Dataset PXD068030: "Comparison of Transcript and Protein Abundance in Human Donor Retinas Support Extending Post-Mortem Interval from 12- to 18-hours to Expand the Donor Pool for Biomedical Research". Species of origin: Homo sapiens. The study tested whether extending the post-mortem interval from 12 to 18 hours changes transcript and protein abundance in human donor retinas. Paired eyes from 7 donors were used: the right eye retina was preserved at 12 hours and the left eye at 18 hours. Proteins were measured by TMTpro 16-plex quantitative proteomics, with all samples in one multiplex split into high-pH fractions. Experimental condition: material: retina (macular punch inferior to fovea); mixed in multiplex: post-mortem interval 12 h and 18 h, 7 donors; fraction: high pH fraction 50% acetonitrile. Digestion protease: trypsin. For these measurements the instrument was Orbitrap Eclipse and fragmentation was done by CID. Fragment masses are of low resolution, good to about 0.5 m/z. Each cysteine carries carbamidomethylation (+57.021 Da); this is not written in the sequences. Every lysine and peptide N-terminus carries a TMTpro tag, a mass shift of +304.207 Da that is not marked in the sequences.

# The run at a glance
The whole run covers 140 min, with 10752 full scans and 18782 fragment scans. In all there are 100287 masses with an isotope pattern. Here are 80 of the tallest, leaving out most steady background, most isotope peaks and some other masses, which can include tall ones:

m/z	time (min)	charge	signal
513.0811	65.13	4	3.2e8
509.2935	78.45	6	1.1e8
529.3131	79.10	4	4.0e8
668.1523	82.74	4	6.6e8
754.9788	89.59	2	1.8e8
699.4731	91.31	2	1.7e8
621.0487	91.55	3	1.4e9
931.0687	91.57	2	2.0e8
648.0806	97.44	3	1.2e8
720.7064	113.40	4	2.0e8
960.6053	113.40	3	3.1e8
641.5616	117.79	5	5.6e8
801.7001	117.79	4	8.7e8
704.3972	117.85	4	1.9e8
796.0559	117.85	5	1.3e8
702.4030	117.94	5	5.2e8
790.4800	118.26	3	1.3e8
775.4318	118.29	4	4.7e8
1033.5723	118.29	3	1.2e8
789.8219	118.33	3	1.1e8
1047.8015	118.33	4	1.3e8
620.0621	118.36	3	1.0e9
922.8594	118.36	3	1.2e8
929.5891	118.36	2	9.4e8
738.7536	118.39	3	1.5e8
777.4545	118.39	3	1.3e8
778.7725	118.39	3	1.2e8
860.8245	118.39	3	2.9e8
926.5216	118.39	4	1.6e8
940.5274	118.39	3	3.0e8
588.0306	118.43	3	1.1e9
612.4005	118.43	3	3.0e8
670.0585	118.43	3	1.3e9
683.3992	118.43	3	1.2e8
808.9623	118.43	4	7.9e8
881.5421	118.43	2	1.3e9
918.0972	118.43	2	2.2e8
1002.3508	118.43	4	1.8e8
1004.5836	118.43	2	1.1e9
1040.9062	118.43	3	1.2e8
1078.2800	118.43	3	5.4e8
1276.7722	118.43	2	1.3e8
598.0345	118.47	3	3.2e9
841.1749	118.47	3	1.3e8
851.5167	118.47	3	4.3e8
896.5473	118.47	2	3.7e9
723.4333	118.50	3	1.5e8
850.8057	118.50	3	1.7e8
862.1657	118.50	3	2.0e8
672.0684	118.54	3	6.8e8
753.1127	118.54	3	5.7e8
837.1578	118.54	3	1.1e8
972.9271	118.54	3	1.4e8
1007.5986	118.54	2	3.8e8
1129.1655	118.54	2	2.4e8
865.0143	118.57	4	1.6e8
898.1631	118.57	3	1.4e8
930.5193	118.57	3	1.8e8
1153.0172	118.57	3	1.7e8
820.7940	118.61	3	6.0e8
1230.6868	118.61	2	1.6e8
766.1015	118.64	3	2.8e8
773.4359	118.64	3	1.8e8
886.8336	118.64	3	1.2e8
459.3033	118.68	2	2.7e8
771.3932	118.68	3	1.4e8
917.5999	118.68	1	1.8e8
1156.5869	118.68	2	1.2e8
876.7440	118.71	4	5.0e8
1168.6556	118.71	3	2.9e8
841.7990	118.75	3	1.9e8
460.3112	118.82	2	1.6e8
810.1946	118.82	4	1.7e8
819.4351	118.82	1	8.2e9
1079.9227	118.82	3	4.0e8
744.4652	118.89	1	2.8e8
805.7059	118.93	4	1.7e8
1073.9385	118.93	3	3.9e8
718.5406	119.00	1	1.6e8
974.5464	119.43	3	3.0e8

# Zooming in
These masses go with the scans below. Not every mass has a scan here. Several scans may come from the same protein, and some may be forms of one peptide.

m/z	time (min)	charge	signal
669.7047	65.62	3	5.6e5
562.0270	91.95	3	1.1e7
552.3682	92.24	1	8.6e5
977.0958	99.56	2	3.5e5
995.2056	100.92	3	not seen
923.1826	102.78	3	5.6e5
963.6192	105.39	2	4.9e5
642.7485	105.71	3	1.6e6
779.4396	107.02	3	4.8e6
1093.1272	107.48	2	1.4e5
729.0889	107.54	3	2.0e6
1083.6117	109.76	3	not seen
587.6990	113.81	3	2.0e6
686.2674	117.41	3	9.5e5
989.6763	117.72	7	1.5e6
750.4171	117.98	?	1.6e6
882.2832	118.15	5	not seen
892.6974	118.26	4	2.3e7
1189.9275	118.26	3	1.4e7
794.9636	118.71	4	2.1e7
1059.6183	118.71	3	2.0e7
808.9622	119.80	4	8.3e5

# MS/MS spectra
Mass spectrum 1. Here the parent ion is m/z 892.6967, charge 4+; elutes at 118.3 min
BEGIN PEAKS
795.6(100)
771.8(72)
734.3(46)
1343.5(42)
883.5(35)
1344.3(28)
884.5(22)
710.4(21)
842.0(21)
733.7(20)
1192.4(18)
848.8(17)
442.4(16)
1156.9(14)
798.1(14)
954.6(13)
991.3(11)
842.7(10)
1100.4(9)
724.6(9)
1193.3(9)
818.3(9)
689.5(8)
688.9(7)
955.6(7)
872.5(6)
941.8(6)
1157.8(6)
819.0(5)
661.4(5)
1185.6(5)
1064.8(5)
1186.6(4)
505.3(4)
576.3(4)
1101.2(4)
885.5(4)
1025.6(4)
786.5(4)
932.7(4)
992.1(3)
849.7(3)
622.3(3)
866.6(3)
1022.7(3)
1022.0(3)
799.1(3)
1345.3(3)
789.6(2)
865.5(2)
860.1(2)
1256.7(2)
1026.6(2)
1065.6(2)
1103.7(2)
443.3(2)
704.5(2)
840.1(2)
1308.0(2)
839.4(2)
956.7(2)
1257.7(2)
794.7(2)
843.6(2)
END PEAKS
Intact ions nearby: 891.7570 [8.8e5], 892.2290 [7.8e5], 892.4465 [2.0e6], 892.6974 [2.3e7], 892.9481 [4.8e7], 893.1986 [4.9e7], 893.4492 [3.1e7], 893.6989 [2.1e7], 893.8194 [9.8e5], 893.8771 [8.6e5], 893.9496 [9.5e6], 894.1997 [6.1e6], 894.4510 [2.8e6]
Peptide: FGENHAIM[Oxidation]GVAFTWVM[Oxidation]ALACAAPPLAGWSR
Probability correct: 98%
Protein: Rhodopsin (RHO, P08100)
Assignments: y8++ at 442.4, y4 at 505.3, y5 at 576.3, b10++ at 688.9, y6 at 689.5, b11++ at 724.6, b4-H2O at 734.3, y7 at 786.5, b12++ at 798.1, b13++ at 848.8, y8-H2O at 865.5, y8-NH3 at 866.6, b5-NH3 at 872.5, y8 at 883.5, y8 M+1 at 884.5, y9 at 954.6, y9 M+1 at 955.6, b15++ at 991.3, y10 at 1025.6, y10 M+1 at 1026.6, b16++ at 1064.8, b17++ at 1100.4, b18++ at 1156.9, y11 at 1185.6, y11 M+1 at 1186.6, b19++ at 1192.4, y12 at 1256.7, y12 M+1 at 1257.7, b22++ at 1343.5

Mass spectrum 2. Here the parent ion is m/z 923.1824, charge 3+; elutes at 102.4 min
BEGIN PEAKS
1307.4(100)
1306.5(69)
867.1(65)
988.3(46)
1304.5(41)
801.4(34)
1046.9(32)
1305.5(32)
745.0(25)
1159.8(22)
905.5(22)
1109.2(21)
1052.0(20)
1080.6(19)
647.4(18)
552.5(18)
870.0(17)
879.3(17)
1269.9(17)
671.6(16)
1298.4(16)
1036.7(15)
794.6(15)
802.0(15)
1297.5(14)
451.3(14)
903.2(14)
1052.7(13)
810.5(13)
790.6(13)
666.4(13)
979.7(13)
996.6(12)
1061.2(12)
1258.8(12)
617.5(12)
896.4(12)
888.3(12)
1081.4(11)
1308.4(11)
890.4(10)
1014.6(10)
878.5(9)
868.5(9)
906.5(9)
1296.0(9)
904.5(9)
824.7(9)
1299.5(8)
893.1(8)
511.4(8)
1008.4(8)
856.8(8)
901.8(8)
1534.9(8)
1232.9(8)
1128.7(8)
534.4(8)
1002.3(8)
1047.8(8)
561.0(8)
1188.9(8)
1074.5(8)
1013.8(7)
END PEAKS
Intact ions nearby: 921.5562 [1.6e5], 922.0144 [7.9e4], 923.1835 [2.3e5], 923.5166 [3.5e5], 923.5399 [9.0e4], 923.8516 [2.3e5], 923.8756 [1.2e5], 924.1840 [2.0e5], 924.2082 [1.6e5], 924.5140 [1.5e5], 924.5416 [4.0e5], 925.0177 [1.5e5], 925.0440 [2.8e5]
Peptide: SAAIYNPVIYIMMNKQFR
Probability correct: 90%
Protein: Rhodopsin (RHO, P08100)
Assignments: b3 at 534.4, b8++ at 561.0, b9++ at 617.5, b4 at 647.4, b5 at 810.5, y10++ at 824.7, y13++ or y5-NH3 at 979.7, y5 at 996.6, y14++ at 1061.2, b15++ at 1159.8, y17++ at 1188.9, y7 at 1258.8, b17++ at 1297.5, y9 at 1534.9

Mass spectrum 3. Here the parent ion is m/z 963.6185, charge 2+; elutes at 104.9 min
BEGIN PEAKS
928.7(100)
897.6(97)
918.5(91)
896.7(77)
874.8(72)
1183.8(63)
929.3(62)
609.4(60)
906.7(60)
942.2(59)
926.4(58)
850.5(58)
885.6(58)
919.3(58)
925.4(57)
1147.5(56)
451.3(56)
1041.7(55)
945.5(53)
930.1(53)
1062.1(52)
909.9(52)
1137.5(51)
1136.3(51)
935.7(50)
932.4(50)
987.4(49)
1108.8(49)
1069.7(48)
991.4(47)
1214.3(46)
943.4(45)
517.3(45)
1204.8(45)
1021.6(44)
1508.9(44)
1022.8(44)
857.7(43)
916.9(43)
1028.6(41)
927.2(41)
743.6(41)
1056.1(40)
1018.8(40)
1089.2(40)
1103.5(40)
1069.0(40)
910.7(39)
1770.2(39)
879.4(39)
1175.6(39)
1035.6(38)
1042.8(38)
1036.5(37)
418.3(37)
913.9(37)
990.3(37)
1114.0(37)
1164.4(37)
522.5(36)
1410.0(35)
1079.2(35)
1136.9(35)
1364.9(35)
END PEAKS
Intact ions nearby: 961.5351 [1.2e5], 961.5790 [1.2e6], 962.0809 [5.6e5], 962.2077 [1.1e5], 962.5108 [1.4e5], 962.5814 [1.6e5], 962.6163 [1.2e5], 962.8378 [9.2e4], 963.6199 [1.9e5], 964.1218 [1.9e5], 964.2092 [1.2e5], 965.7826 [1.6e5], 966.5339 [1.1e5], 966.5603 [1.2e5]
Peptide: LVLLNAIYLSAK
Probability correct: 99%
Protein: Plasma protease C1 inhibitor (SERPING1, P05155)
Assignments: b1 at 418.3, y1 at 451.3, b2 at 517.3, y2 at 522.5, y3 at 609.4, b4 at 743.6, b5 at 857.7, y5 at 885.6, b6 at 928.7, b7 at 1041.7, b7 M+1 at 1042.8, y7 at 1069.7, y8 at 1183.8, b8 at 1204.8, y10 at 1410.0, y11 at 1508.9

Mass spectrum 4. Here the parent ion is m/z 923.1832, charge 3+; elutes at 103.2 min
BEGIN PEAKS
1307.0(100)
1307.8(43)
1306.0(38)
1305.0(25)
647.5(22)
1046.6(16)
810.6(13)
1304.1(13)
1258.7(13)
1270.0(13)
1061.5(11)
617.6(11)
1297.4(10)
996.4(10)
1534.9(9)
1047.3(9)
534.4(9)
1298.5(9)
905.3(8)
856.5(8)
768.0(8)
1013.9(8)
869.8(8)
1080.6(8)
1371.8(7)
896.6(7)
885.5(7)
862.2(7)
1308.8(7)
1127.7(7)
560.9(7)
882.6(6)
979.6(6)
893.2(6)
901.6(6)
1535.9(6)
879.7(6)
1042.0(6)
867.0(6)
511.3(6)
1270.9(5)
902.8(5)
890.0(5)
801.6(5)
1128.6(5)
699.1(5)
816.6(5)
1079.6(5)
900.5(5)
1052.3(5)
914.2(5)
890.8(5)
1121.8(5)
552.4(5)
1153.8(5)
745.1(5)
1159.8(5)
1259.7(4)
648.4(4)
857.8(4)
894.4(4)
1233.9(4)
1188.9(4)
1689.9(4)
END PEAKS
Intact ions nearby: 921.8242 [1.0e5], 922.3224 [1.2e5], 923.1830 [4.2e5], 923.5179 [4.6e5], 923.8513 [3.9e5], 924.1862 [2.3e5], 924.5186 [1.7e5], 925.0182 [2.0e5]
The same precursor as scan 2. Recurring here: scan 2's b5, b9++, b15++, b17++, y7, y9, y14++ and y17++.
Peptide: SAAIYNPVIYIMMNKQFR
Probability correct: 99%
Protein: Rhodopsin (RHO, P08100)
Assignments: b3 at 534.4, b9++ at 617.6, b4 at 647.5, b4 M+1 at 648.4, b10++ at 699.1, y9++ at 768.0, b5 at 810.6, y4 at 882.6, a6 at 896.6, y14++ at 1061.5, y6 at 1127.7, y6 M+1 at 1128.6, b15++ at 1159.8, y17++ at 1188.9, b9 at 1233.9, y7 at 1258.7, y7 M+1 at 1259.7, b17++ at 1297.4, y8 at 1371.8, y9 at 1534.9, y9 M+1 at 1535.9

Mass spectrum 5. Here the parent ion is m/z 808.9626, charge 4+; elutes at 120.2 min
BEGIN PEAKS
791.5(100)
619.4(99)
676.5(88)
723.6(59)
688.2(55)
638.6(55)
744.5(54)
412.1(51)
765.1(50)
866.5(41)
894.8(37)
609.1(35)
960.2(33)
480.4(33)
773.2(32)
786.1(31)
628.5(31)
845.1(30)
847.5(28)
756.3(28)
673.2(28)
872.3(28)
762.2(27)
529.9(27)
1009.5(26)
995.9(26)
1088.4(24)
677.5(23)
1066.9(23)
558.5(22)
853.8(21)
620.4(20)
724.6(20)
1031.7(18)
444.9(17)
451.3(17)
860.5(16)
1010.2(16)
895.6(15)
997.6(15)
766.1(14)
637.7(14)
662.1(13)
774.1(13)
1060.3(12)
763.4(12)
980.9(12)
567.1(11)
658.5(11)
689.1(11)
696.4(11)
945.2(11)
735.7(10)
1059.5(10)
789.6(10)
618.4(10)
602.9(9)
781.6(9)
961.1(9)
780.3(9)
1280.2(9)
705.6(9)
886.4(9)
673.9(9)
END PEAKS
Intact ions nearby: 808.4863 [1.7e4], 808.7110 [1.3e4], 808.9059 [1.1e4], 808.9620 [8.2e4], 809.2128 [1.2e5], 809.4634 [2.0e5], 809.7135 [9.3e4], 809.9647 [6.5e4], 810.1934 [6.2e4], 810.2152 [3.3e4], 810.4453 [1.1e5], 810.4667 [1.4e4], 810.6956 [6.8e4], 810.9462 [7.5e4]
Peptide: AAEAVAAAVGTGATTAAVMAAAGIAAIGPAK
Probability correct: 90%
Protein: Microtubule-associated protein 1B (MAP1B, P46821)
Assignments: y1 at 451.3, y3 at 619.4, y3 M+1 at 620.4, y4 at 676.5, y4 M+1 at 677.5, y13++ or b14++ at 723.6, b15-H2O++ at 765.1, y5 at 789.6, b17++ at 845.1, y6 at 860.5, y17++ or b18++ at 894.8, y18++ at 945.2, b19++ at 960.2, y19++ at 980.9, b20++ at 995.9, y20++ at 1009.5, y21++ at 1059.5, b22++ at 1066.9, y22++ at 1088.4

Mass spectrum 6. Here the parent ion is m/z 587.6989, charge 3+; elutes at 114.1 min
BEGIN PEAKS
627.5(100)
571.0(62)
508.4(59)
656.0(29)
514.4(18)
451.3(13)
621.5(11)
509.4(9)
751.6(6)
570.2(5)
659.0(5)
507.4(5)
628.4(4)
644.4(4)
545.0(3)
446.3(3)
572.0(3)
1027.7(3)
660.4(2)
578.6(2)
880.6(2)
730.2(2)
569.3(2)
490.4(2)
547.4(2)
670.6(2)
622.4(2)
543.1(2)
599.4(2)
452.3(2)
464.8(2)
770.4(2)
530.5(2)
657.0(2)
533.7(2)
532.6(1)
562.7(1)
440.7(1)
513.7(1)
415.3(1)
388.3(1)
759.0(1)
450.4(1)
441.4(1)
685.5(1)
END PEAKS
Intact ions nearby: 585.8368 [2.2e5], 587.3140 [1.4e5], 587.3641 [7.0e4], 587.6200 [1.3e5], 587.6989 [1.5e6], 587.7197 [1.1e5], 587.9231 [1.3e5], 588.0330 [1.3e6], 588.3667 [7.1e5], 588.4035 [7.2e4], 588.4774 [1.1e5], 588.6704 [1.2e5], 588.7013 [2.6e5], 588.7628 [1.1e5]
Peptide: VTDFLFLLGK
Probability correct: 99%
Protein: Choline transporter-like protein 2 (SLC44A2, Q8IWA5)
Assignments: y1 at 451.3, y1 M+1 at 452.3, y2 at 508.4, y2 M+1 at 509.4, b6++ at 514.4, b7++ at 571.0, y3 at 621.5, y3 M+1 at 622.4, b8++ at 627.5, b9++ at 656.0, b5 at 880.6, b6 at 1027.7

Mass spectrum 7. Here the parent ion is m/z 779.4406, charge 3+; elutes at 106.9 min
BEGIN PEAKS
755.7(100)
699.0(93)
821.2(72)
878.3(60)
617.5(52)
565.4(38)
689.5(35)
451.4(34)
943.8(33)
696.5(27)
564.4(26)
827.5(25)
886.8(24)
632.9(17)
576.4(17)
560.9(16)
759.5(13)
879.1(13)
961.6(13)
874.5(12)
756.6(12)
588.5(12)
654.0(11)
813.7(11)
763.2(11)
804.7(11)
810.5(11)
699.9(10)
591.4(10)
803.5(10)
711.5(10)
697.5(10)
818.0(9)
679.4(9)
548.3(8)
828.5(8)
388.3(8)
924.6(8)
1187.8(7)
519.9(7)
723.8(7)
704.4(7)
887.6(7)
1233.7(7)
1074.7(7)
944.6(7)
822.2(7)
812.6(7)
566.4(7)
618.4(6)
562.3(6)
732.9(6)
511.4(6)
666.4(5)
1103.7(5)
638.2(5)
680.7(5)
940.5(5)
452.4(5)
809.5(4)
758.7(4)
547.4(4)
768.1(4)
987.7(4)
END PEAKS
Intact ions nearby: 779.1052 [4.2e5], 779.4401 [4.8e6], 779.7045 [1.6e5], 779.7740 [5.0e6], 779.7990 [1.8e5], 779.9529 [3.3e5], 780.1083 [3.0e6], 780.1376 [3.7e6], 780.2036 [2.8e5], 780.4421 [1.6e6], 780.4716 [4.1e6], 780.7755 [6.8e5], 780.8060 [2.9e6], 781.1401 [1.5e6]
Against scan 2, this peptide measures about 431.23 Da lighter. Shared peaks include that scan's b5, b8++ and b9++. Moved by the same mass, divided by the ion's charge: that scan's b15++ to 943.8 (b14++ here), y5 to 565.4 (y2 here), y7 to 827.5 (y4 here), y9 to 1103.7 (y6 here).
Peptide: SAAIYNPVIYIMMNK
Probability correct: 99%
Protein: Rhodopsin (RHO, P08100)
Assignments: y1 at 451.4, y1 M+1 at 452.4, b7++ at 511.4, y2-H2O at 547.4, y2-NH3 at 548.3, b8++ at 560.9, y2 at 565.4, y2 M+1 at 566.4, b9++ at 617.5, y3-NH3 at 679.4, y3 at 696.5, y3 M+1 at 697.5, b10++ at 699.0, b11++ at 755.7, y4-H2O at 809.5, b5 at 810.5, b12++ at 821.2, y4 at 827.5, y4 M+1 at 828.5, b13++ at 886.8, b6 at 924.6, y5 at 940.5, b14++ at 943.8, y6 at 1103.7, b9 at 1233.7

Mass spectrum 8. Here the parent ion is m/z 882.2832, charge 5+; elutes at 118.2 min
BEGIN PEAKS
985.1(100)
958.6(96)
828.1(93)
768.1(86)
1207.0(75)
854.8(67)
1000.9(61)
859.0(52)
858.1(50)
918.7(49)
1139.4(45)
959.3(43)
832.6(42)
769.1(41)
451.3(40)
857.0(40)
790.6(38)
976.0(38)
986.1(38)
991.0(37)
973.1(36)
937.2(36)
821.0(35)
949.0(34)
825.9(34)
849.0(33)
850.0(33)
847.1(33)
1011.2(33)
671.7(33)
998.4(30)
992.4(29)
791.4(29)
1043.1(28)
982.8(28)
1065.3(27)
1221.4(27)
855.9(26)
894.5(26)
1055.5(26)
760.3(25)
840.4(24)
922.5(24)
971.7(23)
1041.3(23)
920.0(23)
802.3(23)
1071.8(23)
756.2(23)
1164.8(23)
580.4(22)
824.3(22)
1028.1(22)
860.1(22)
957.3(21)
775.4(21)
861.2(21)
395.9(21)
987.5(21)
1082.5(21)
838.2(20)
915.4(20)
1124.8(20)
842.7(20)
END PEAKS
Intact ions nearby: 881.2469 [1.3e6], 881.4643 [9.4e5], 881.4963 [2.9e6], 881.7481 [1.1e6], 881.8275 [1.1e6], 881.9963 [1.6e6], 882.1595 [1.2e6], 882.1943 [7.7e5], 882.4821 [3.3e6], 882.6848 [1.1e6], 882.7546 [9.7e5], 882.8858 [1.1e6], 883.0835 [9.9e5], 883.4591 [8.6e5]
Peptide: EEFQQYAAALQAGMEIGWLKPVIGSQYPLEK
Probability correct: 90%
Protein: Quinone oxidoreductase (CRYZ, Q08257)
Assignments: y4++ at 395.9, y1 at 451.3, y2 at 580.4, y11++ at 768.1, y15+++ at 775.4, y4 at 790.6, b4 at 838.2, y19+++ at 918.7, y21+++ at 985.1, b16++ at 1043.1, b17++ at 1071.8, b18++ at 1164.8, b19++ at 1221.4

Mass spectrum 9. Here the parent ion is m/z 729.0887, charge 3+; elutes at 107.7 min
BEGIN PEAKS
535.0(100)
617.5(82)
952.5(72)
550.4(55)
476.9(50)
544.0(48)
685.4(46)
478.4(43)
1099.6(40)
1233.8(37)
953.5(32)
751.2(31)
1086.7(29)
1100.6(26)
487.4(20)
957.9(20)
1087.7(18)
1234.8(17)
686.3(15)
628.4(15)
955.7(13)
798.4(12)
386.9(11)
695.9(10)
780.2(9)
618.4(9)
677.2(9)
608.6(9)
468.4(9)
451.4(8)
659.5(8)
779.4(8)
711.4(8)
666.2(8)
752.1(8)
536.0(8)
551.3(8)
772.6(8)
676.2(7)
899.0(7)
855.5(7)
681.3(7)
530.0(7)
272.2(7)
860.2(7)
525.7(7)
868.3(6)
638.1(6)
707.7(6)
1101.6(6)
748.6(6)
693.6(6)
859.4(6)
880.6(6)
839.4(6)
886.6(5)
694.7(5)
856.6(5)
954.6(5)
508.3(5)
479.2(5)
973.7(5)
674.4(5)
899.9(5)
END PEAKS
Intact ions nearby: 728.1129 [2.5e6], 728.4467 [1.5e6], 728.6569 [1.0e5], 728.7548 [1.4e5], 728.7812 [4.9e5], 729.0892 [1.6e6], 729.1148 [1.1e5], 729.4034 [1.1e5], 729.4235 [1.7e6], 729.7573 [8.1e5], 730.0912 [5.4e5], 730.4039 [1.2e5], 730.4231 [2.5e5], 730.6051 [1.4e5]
Peptide: LQILNSIFPGIGCPVPR
Probability correct: 99%
Protein: E3 ubiquitin-protein ligase MARCHF5 (MARCHF5, Q9NX47)
Assignments: y2 at 272.2, b4++ at 386.9, y4-NH3 at 451.4, y4 at 468.4, y9++ at 476.9, b6++ at 487.4, b7++ at 544.0, y10++ at 550.4, b8-H2O++ at 608.6, b8++ at 617.5, y5 at 628.4, b3 at 659.5, b9++ at 666.2, y6 at 685.4, y6 M+1 at 686.3, y13++ at 707.7, b11++ at 751.2, b4 at 772.6, b12++ at 779.4, y7 at 798.4, y8 at 855.5, b13++ at 859.4, b5 at 886.6, y9 at 952.5, y9 M+1 at 953.5, b6-H2O at 955.7, b15++ at 957.9, b6 at 973.7, b7 at 1086.7, b7 M+1 at 1087.7, y10 at 1099.6, y10 M+1 at 1100.6, b8 at 1233.8, b8 M+1 at 1234.8

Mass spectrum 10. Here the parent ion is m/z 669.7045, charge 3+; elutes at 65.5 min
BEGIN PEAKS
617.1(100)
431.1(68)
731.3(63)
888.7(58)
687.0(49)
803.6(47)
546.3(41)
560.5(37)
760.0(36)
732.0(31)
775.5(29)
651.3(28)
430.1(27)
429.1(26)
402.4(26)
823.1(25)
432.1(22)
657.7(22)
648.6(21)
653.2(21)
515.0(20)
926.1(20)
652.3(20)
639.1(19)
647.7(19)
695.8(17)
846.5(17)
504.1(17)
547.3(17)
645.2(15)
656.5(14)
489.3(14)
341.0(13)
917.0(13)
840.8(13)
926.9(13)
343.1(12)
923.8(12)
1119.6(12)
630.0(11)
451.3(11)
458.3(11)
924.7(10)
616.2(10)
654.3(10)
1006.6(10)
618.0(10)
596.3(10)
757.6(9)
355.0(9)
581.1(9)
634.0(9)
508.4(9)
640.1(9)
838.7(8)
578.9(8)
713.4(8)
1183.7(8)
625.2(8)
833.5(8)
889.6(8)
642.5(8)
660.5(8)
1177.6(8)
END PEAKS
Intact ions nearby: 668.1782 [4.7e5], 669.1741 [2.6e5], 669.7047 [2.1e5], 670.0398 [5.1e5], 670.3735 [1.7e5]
Peptide: SVAGQVCLITGAGSGLGR
Probability correct: 90%
Protein: Retinol dehydrogenase 10 (RDH10, Q8IZV5)
Assignments: y4 at 402.4, y5 at 489.3, y6 at 546.3, y6 M+1 at 547.3, b8++ at 560.5, b9++ at 617.1, b11-H2O++ at 687.0, b11++ at 695.8, b12++ at 731.3, b13++ at 760.0, y9 at 775.5, b14++ at 803.6, b15-H2O++ at 823.1, b6 at 846.5, b16++ or y10 at 888.7, b17++ at 917.0, b7 at 1006.6, b8 at 1119.6

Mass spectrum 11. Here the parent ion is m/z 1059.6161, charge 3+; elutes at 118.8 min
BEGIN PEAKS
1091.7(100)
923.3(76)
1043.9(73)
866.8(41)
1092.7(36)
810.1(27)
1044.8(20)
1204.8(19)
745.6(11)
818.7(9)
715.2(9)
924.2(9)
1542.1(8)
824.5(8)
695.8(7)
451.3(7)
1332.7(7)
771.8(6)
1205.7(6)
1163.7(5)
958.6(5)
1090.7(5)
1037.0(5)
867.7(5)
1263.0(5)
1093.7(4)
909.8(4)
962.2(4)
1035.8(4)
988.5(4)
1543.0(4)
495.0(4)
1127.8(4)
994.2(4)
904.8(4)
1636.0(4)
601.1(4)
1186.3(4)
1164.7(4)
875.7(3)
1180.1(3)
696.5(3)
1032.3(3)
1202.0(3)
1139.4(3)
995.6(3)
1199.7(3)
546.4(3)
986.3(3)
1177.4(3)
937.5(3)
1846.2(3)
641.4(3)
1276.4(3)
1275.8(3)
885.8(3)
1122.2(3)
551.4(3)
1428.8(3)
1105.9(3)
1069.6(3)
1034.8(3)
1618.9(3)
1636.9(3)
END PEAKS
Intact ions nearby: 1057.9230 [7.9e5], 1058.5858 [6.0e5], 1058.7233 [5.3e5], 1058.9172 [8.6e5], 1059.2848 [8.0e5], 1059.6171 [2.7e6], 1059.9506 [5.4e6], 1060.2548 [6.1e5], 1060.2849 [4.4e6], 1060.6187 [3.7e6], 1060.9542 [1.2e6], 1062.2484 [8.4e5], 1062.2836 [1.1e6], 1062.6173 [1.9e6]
Peptide: LYDIILQNLVELLQLPGLEEDK
Probability correct: 99%
Protein: Signal recognition particle subunit SRP68 (SRP68, Q9UHB9)
Assignments: y1 at 451.3, y7++ at 546.4, b3 at 696.5, b10++ at 745.6, b11++ at 810.1, y4 at 824.5, b12++ at 866.8, b13++ at 923.3, y5 at 937.5, b15-H2O++ at 1034.8, b6 at 1035.8, b15++ at 1043.9, y7 at 1091.7, y7 M+1 at 1092.7, b7 at 1163.7, b7 M+1 at 1164.7, b18++ at 1177.4, y8 at 1204.8, y8 M+1 at 1205.7, y9 at 1332.7, b11 at 1618.9

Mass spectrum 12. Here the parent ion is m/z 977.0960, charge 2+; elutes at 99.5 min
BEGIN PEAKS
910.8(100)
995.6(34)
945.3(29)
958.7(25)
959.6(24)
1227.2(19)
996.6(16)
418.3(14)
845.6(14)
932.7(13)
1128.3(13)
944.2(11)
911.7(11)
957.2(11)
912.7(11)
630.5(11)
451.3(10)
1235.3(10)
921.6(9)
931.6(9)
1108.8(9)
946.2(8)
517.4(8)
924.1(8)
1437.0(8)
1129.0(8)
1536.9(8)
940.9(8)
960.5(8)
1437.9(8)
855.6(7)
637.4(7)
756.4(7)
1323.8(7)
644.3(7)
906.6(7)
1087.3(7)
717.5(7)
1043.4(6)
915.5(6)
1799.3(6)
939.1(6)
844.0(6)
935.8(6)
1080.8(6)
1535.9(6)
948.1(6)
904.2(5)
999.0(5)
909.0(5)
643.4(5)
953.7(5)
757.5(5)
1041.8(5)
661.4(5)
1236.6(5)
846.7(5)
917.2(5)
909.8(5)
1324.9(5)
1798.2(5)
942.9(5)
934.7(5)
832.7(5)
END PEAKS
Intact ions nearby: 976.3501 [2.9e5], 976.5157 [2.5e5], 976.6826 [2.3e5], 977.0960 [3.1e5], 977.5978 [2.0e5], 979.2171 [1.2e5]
Peptide: LVLSQLPNFWK
Probability correct: 99%
Protein: Exocyst complex component 2 (EXOC2, Q96KP1)
Assignments: b1 at 418.3, y1 at 451.3, b2 at 517.4, b3 at 630.5, y2 at 637.4, b4 at 717.5, b5 at 845.6, b5 M+1 at 846.7, b6 at 958.7, y5 at 995.6, y5 M+1 at 996.6, y6 at 1108.8, y7 at 1236.6, y8 at 1323.8, y8 M+1 at 1324.9, y9 at 1437.0, y9 M+1 at 1437.9, y10 at 1535.9

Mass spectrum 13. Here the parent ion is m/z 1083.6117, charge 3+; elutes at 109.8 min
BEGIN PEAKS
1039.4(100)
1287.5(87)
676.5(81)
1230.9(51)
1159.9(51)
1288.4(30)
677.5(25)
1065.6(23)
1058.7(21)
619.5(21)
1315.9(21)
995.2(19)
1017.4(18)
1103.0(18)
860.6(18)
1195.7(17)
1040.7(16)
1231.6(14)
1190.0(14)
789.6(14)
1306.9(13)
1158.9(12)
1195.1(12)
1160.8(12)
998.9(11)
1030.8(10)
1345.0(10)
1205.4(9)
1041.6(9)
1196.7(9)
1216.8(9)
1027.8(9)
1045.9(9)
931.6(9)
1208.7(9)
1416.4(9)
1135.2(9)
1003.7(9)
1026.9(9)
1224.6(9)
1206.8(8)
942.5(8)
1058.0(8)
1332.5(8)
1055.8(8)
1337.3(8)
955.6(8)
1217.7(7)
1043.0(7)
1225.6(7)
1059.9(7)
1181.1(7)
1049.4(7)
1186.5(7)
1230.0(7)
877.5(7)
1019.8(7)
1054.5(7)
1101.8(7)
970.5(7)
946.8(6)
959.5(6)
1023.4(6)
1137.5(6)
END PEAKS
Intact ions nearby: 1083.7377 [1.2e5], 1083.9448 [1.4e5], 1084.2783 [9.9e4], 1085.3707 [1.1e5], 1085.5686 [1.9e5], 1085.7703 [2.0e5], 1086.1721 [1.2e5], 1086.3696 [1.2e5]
Compared with scan 5, this peptide measures about 15.99 Da heavier. Recurring here: scan 5's y3, y4, y5 and y6. Shifted by that mass, divided by the ion's charge: that scan's b20++ to 1003.7, y20++ to 1017.4.
Peptide: AAEAVAAAVGTGATTAAVM[Oxidation]AAAGIAAIGPAK
Probability correct: 90%
Protein: Microtubule-associated protein 1B (MAP1B, P46821)
Assignments: y3 at 619.5, y4 at 676.5, y4 M+1 at 677.5, y5 at 789.6, y6 at 860.6, y7 at 931.6, b20++ at 1003.7, y20++ at 1017.4, b21++ at 1039.4, b9-H2O at 1040.7, b9-H2O M+1 at 1041.6, b9 at 1058.7, b22-H2O++ at 1065.6, y9 at 1101.8, b24++ at 1159.9, y24++ at 1181.1, b11 or y25++ at 1216.8, b26++ at 1230.9, b27++ at 1287.5, b28-H2O++ at 1306.9, b28++ at 1315.9, y28++ at 1337.3

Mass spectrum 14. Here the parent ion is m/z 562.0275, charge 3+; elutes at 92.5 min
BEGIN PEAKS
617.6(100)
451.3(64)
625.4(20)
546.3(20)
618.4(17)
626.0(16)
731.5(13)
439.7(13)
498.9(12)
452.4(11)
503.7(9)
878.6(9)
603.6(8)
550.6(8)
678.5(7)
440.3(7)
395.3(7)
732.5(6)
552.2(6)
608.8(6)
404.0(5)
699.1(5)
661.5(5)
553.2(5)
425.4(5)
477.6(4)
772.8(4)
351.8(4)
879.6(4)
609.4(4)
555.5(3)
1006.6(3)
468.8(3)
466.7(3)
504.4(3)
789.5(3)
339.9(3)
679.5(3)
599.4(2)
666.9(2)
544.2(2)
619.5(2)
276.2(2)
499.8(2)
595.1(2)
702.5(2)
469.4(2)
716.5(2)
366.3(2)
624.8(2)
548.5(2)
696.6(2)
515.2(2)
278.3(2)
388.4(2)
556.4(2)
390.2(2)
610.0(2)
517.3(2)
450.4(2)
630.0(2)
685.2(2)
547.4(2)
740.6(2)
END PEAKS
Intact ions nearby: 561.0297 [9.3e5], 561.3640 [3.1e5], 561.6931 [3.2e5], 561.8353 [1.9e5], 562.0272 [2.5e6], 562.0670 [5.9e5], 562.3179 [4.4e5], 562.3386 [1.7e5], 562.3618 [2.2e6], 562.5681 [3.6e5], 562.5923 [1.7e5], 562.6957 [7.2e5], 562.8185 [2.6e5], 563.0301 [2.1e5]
Peptide: VLTLFQNIK
Probability correct: 99%
Protein: Armadillo repeat-containing protein 10 (ARMC10, Q8N2F6)
Assignments: b4++ at 366.3, y4++ at 404.0, b5++ at 439.7, y1 at 451.3, y1 M+1 at 452.4, y5++ at 477.6, b6++ at 503.7, y2-H2O at 546.3, y2-H2O M+1 at 547.4, b8++ at 617.6, y3-NH3 at 661.5, y3 at 678.5, y3 M+1 at 679.5, b4 at 731.5, b4 M+1 at 732.5, y4-NH3 at 789.5, b5 at 878.6, b5 M+1 at 879.6, b6 at 1006.6

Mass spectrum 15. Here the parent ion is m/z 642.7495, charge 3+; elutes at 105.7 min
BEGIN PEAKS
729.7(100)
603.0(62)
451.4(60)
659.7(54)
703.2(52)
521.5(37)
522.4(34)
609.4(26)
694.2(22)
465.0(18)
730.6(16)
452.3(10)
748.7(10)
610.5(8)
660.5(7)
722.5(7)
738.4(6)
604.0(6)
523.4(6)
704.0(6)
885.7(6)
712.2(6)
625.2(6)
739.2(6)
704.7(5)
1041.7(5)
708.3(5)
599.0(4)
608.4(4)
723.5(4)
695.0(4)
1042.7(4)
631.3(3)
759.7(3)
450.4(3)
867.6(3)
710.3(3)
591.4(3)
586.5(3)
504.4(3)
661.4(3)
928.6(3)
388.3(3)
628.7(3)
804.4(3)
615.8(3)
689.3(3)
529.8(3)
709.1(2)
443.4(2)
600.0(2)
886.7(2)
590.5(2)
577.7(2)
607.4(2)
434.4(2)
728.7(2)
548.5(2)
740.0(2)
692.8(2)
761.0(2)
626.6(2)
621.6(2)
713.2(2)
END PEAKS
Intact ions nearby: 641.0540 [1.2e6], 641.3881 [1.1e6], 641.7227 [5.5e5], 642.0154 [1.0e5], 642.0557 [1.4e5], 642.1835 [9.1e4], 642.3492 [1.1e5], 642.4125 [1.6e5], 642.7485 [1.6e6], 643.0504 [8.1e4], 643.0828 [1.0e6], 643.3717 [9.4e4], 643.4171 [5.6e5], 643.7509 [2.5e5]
The same neutral mass as scan 3, at another charge. Recurring here: scan 3's b6, b7, y1, y2 and y3.
Peptide: LVLLNAIYLSAK
Probability correct: 99%
Protein: Plasma protease C1 inhibitor (SERPING1, P05155)
Assignments: y1 at 451.4, y1 M+1 at 452.3, b6++ at 465.0, y2-H2O at 504.4, b7++ at 521.5, y2 at 522.4, y2 M+1 at 523.4, y3-H2O at 591.4, b8++ at 603.0, y3 at 609.4, y3 M+1 at 610.5, b9++ at 659.7, b10-H2O++ at 694.2, b10++ at 703.2, y4 at 722.5, y4 M+1 at 723.5, b11-H2O++ at 729.7, y5-H2O at 867.6, b6 at 928.6, b7 at 1041.7, b7 M+1 at 1042.7

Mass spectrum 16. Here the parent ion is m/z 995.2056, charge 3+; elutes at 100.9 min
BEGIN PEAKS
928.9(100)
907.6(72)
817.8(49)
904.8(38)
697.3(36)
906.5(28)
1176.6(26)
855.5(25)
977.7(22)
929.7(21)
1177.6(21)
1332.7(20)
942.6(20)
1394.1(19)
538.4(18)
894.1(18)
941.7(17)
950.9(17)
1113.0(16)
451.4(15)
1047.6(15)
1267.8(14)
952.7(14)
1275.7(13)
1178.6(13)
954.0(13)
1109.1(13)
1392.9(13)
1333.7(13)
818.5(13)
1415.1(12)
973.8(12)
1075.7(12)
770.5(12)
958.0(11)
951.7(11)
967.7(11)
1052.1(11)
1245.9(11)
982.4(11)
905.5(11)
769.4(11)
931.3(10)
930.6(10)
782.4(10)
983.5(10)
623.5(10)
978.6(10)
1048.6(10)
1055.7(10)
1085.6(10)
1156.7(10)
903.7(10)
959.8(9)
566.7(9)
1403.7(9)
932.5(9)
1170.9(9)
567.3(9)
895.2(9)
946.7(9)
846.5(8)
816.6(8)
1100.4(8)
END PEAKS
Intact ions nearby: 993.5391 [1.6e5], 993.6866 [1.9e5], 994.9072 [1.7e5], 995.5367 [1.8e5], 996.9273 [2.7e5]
Peptide: IVTVASSLGLFSTAGVEDYCASK
Probability correct: 90%
Protein: Retinol dehydrogenase 10 (RDH10, Q8IZV5)
Assignments: y1 at 451.4, y2 at 538.4, b11++ at 697.3, y4 at 769.4, b14-H2O++ at 817.8, b15++ at 855.5, b16++ at 904.8, y5 at 932.5, y6 at 1047.6, y6 M+1 at 1048.6, b8 at 1075.7, y7 at 1176.6, y7 M+1 at 1177.6, b10 at 1245.9, y8 at 1275.7, y9 at 1332.7, y9 M+1 at 1333.7, b11 at 1392.9, y10 at 1403.7

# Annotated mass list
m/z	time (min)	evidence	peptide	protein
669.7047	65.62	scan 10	SVAGQVCLITGAGSGLGR	RDH10
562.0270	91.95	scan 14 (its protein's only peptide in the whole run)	VLTLFQNIK	ARMC10 (rests on one peptide)
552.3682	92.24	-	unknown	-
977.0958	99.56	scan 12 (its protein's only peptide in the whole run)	LVLSQLPNFWK	EXOC2 (rests on one peptide)
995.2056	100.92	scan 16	IVTVASSLGLFSTAGVEDYCASK	RDH10
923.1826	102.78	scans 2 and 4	SAAIYNPVIYIMMNKQFR	RHO
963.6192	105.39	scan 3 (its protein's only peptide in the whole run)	LVLLNAIYLSAK	SERPING1 (rests on one peptide)
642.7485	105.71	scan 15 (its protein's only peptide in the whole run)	LVLLNAIYLSAK	SERPING1 (rests on one peptide)
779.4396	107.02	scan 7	SAAIYNPVIYIMMNK	RHO
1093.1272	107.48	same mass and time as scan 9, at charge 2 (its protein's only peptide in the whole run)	LQILNSIFPGIGCPVPR	MARCHF5 (rests on one peptide)
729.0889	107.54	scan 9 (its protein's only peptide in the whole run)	LQILNSIFPGIGCPVPR	MARCHF5 (rests on one peptide)
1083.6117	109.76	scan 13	AAEAVAAAVGTGATTAAVM[Oxidation]AAAGIAAIGPAK	MAP1B
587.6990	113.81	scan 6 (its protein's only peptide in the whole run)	VTDFLFLLGK	SLC44A2 (rests on one peptide)
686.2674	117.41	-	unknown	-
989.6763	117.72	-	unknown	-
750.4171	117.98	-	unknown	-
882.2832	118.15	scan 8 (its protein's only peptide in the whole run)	EEFQQYAAALQAGMEIGWLKPVIGSQYPLEK	CRYZ (rests on one peptide)
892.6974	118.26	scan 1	FGENHAIM[Oxidation]GVAFTWVM[Oxidation]ALACAAPPLAGWSR	RHO
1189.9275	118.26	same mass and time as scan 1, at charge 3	FGENHAIM[Oxidation]GVAFTWVM[Oxidation]ALACAAPPLAGWSR	RHO
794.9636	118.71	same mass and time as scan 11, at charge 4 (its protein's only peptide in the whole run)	LYDIILQNLVELLQLPGLEEDK	SRP68 (rests on one peptide)
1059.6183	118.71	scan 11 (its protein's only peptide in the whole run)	LYDIILQNLVELLQLPGLEEDK	SRP68 (rests on one peptide)
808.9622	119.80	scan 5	AAEAVAAAVGTGATTAAVMAAAGIAAIGPAK	MAP1B

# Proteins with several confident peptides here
- Scans 1, 2, 4 and 7: 3 peptides of Rhodopsin (RHO, P08100). These scans cover residues 148-177 and 297-314 of its 348 residues.
- Scans 10 and 16: 2 peptides of Retinol dehydrogenase 10 (RDH10, Q8IZV5). These scans cover residues 33-50 and 192-214 of its 341 residues.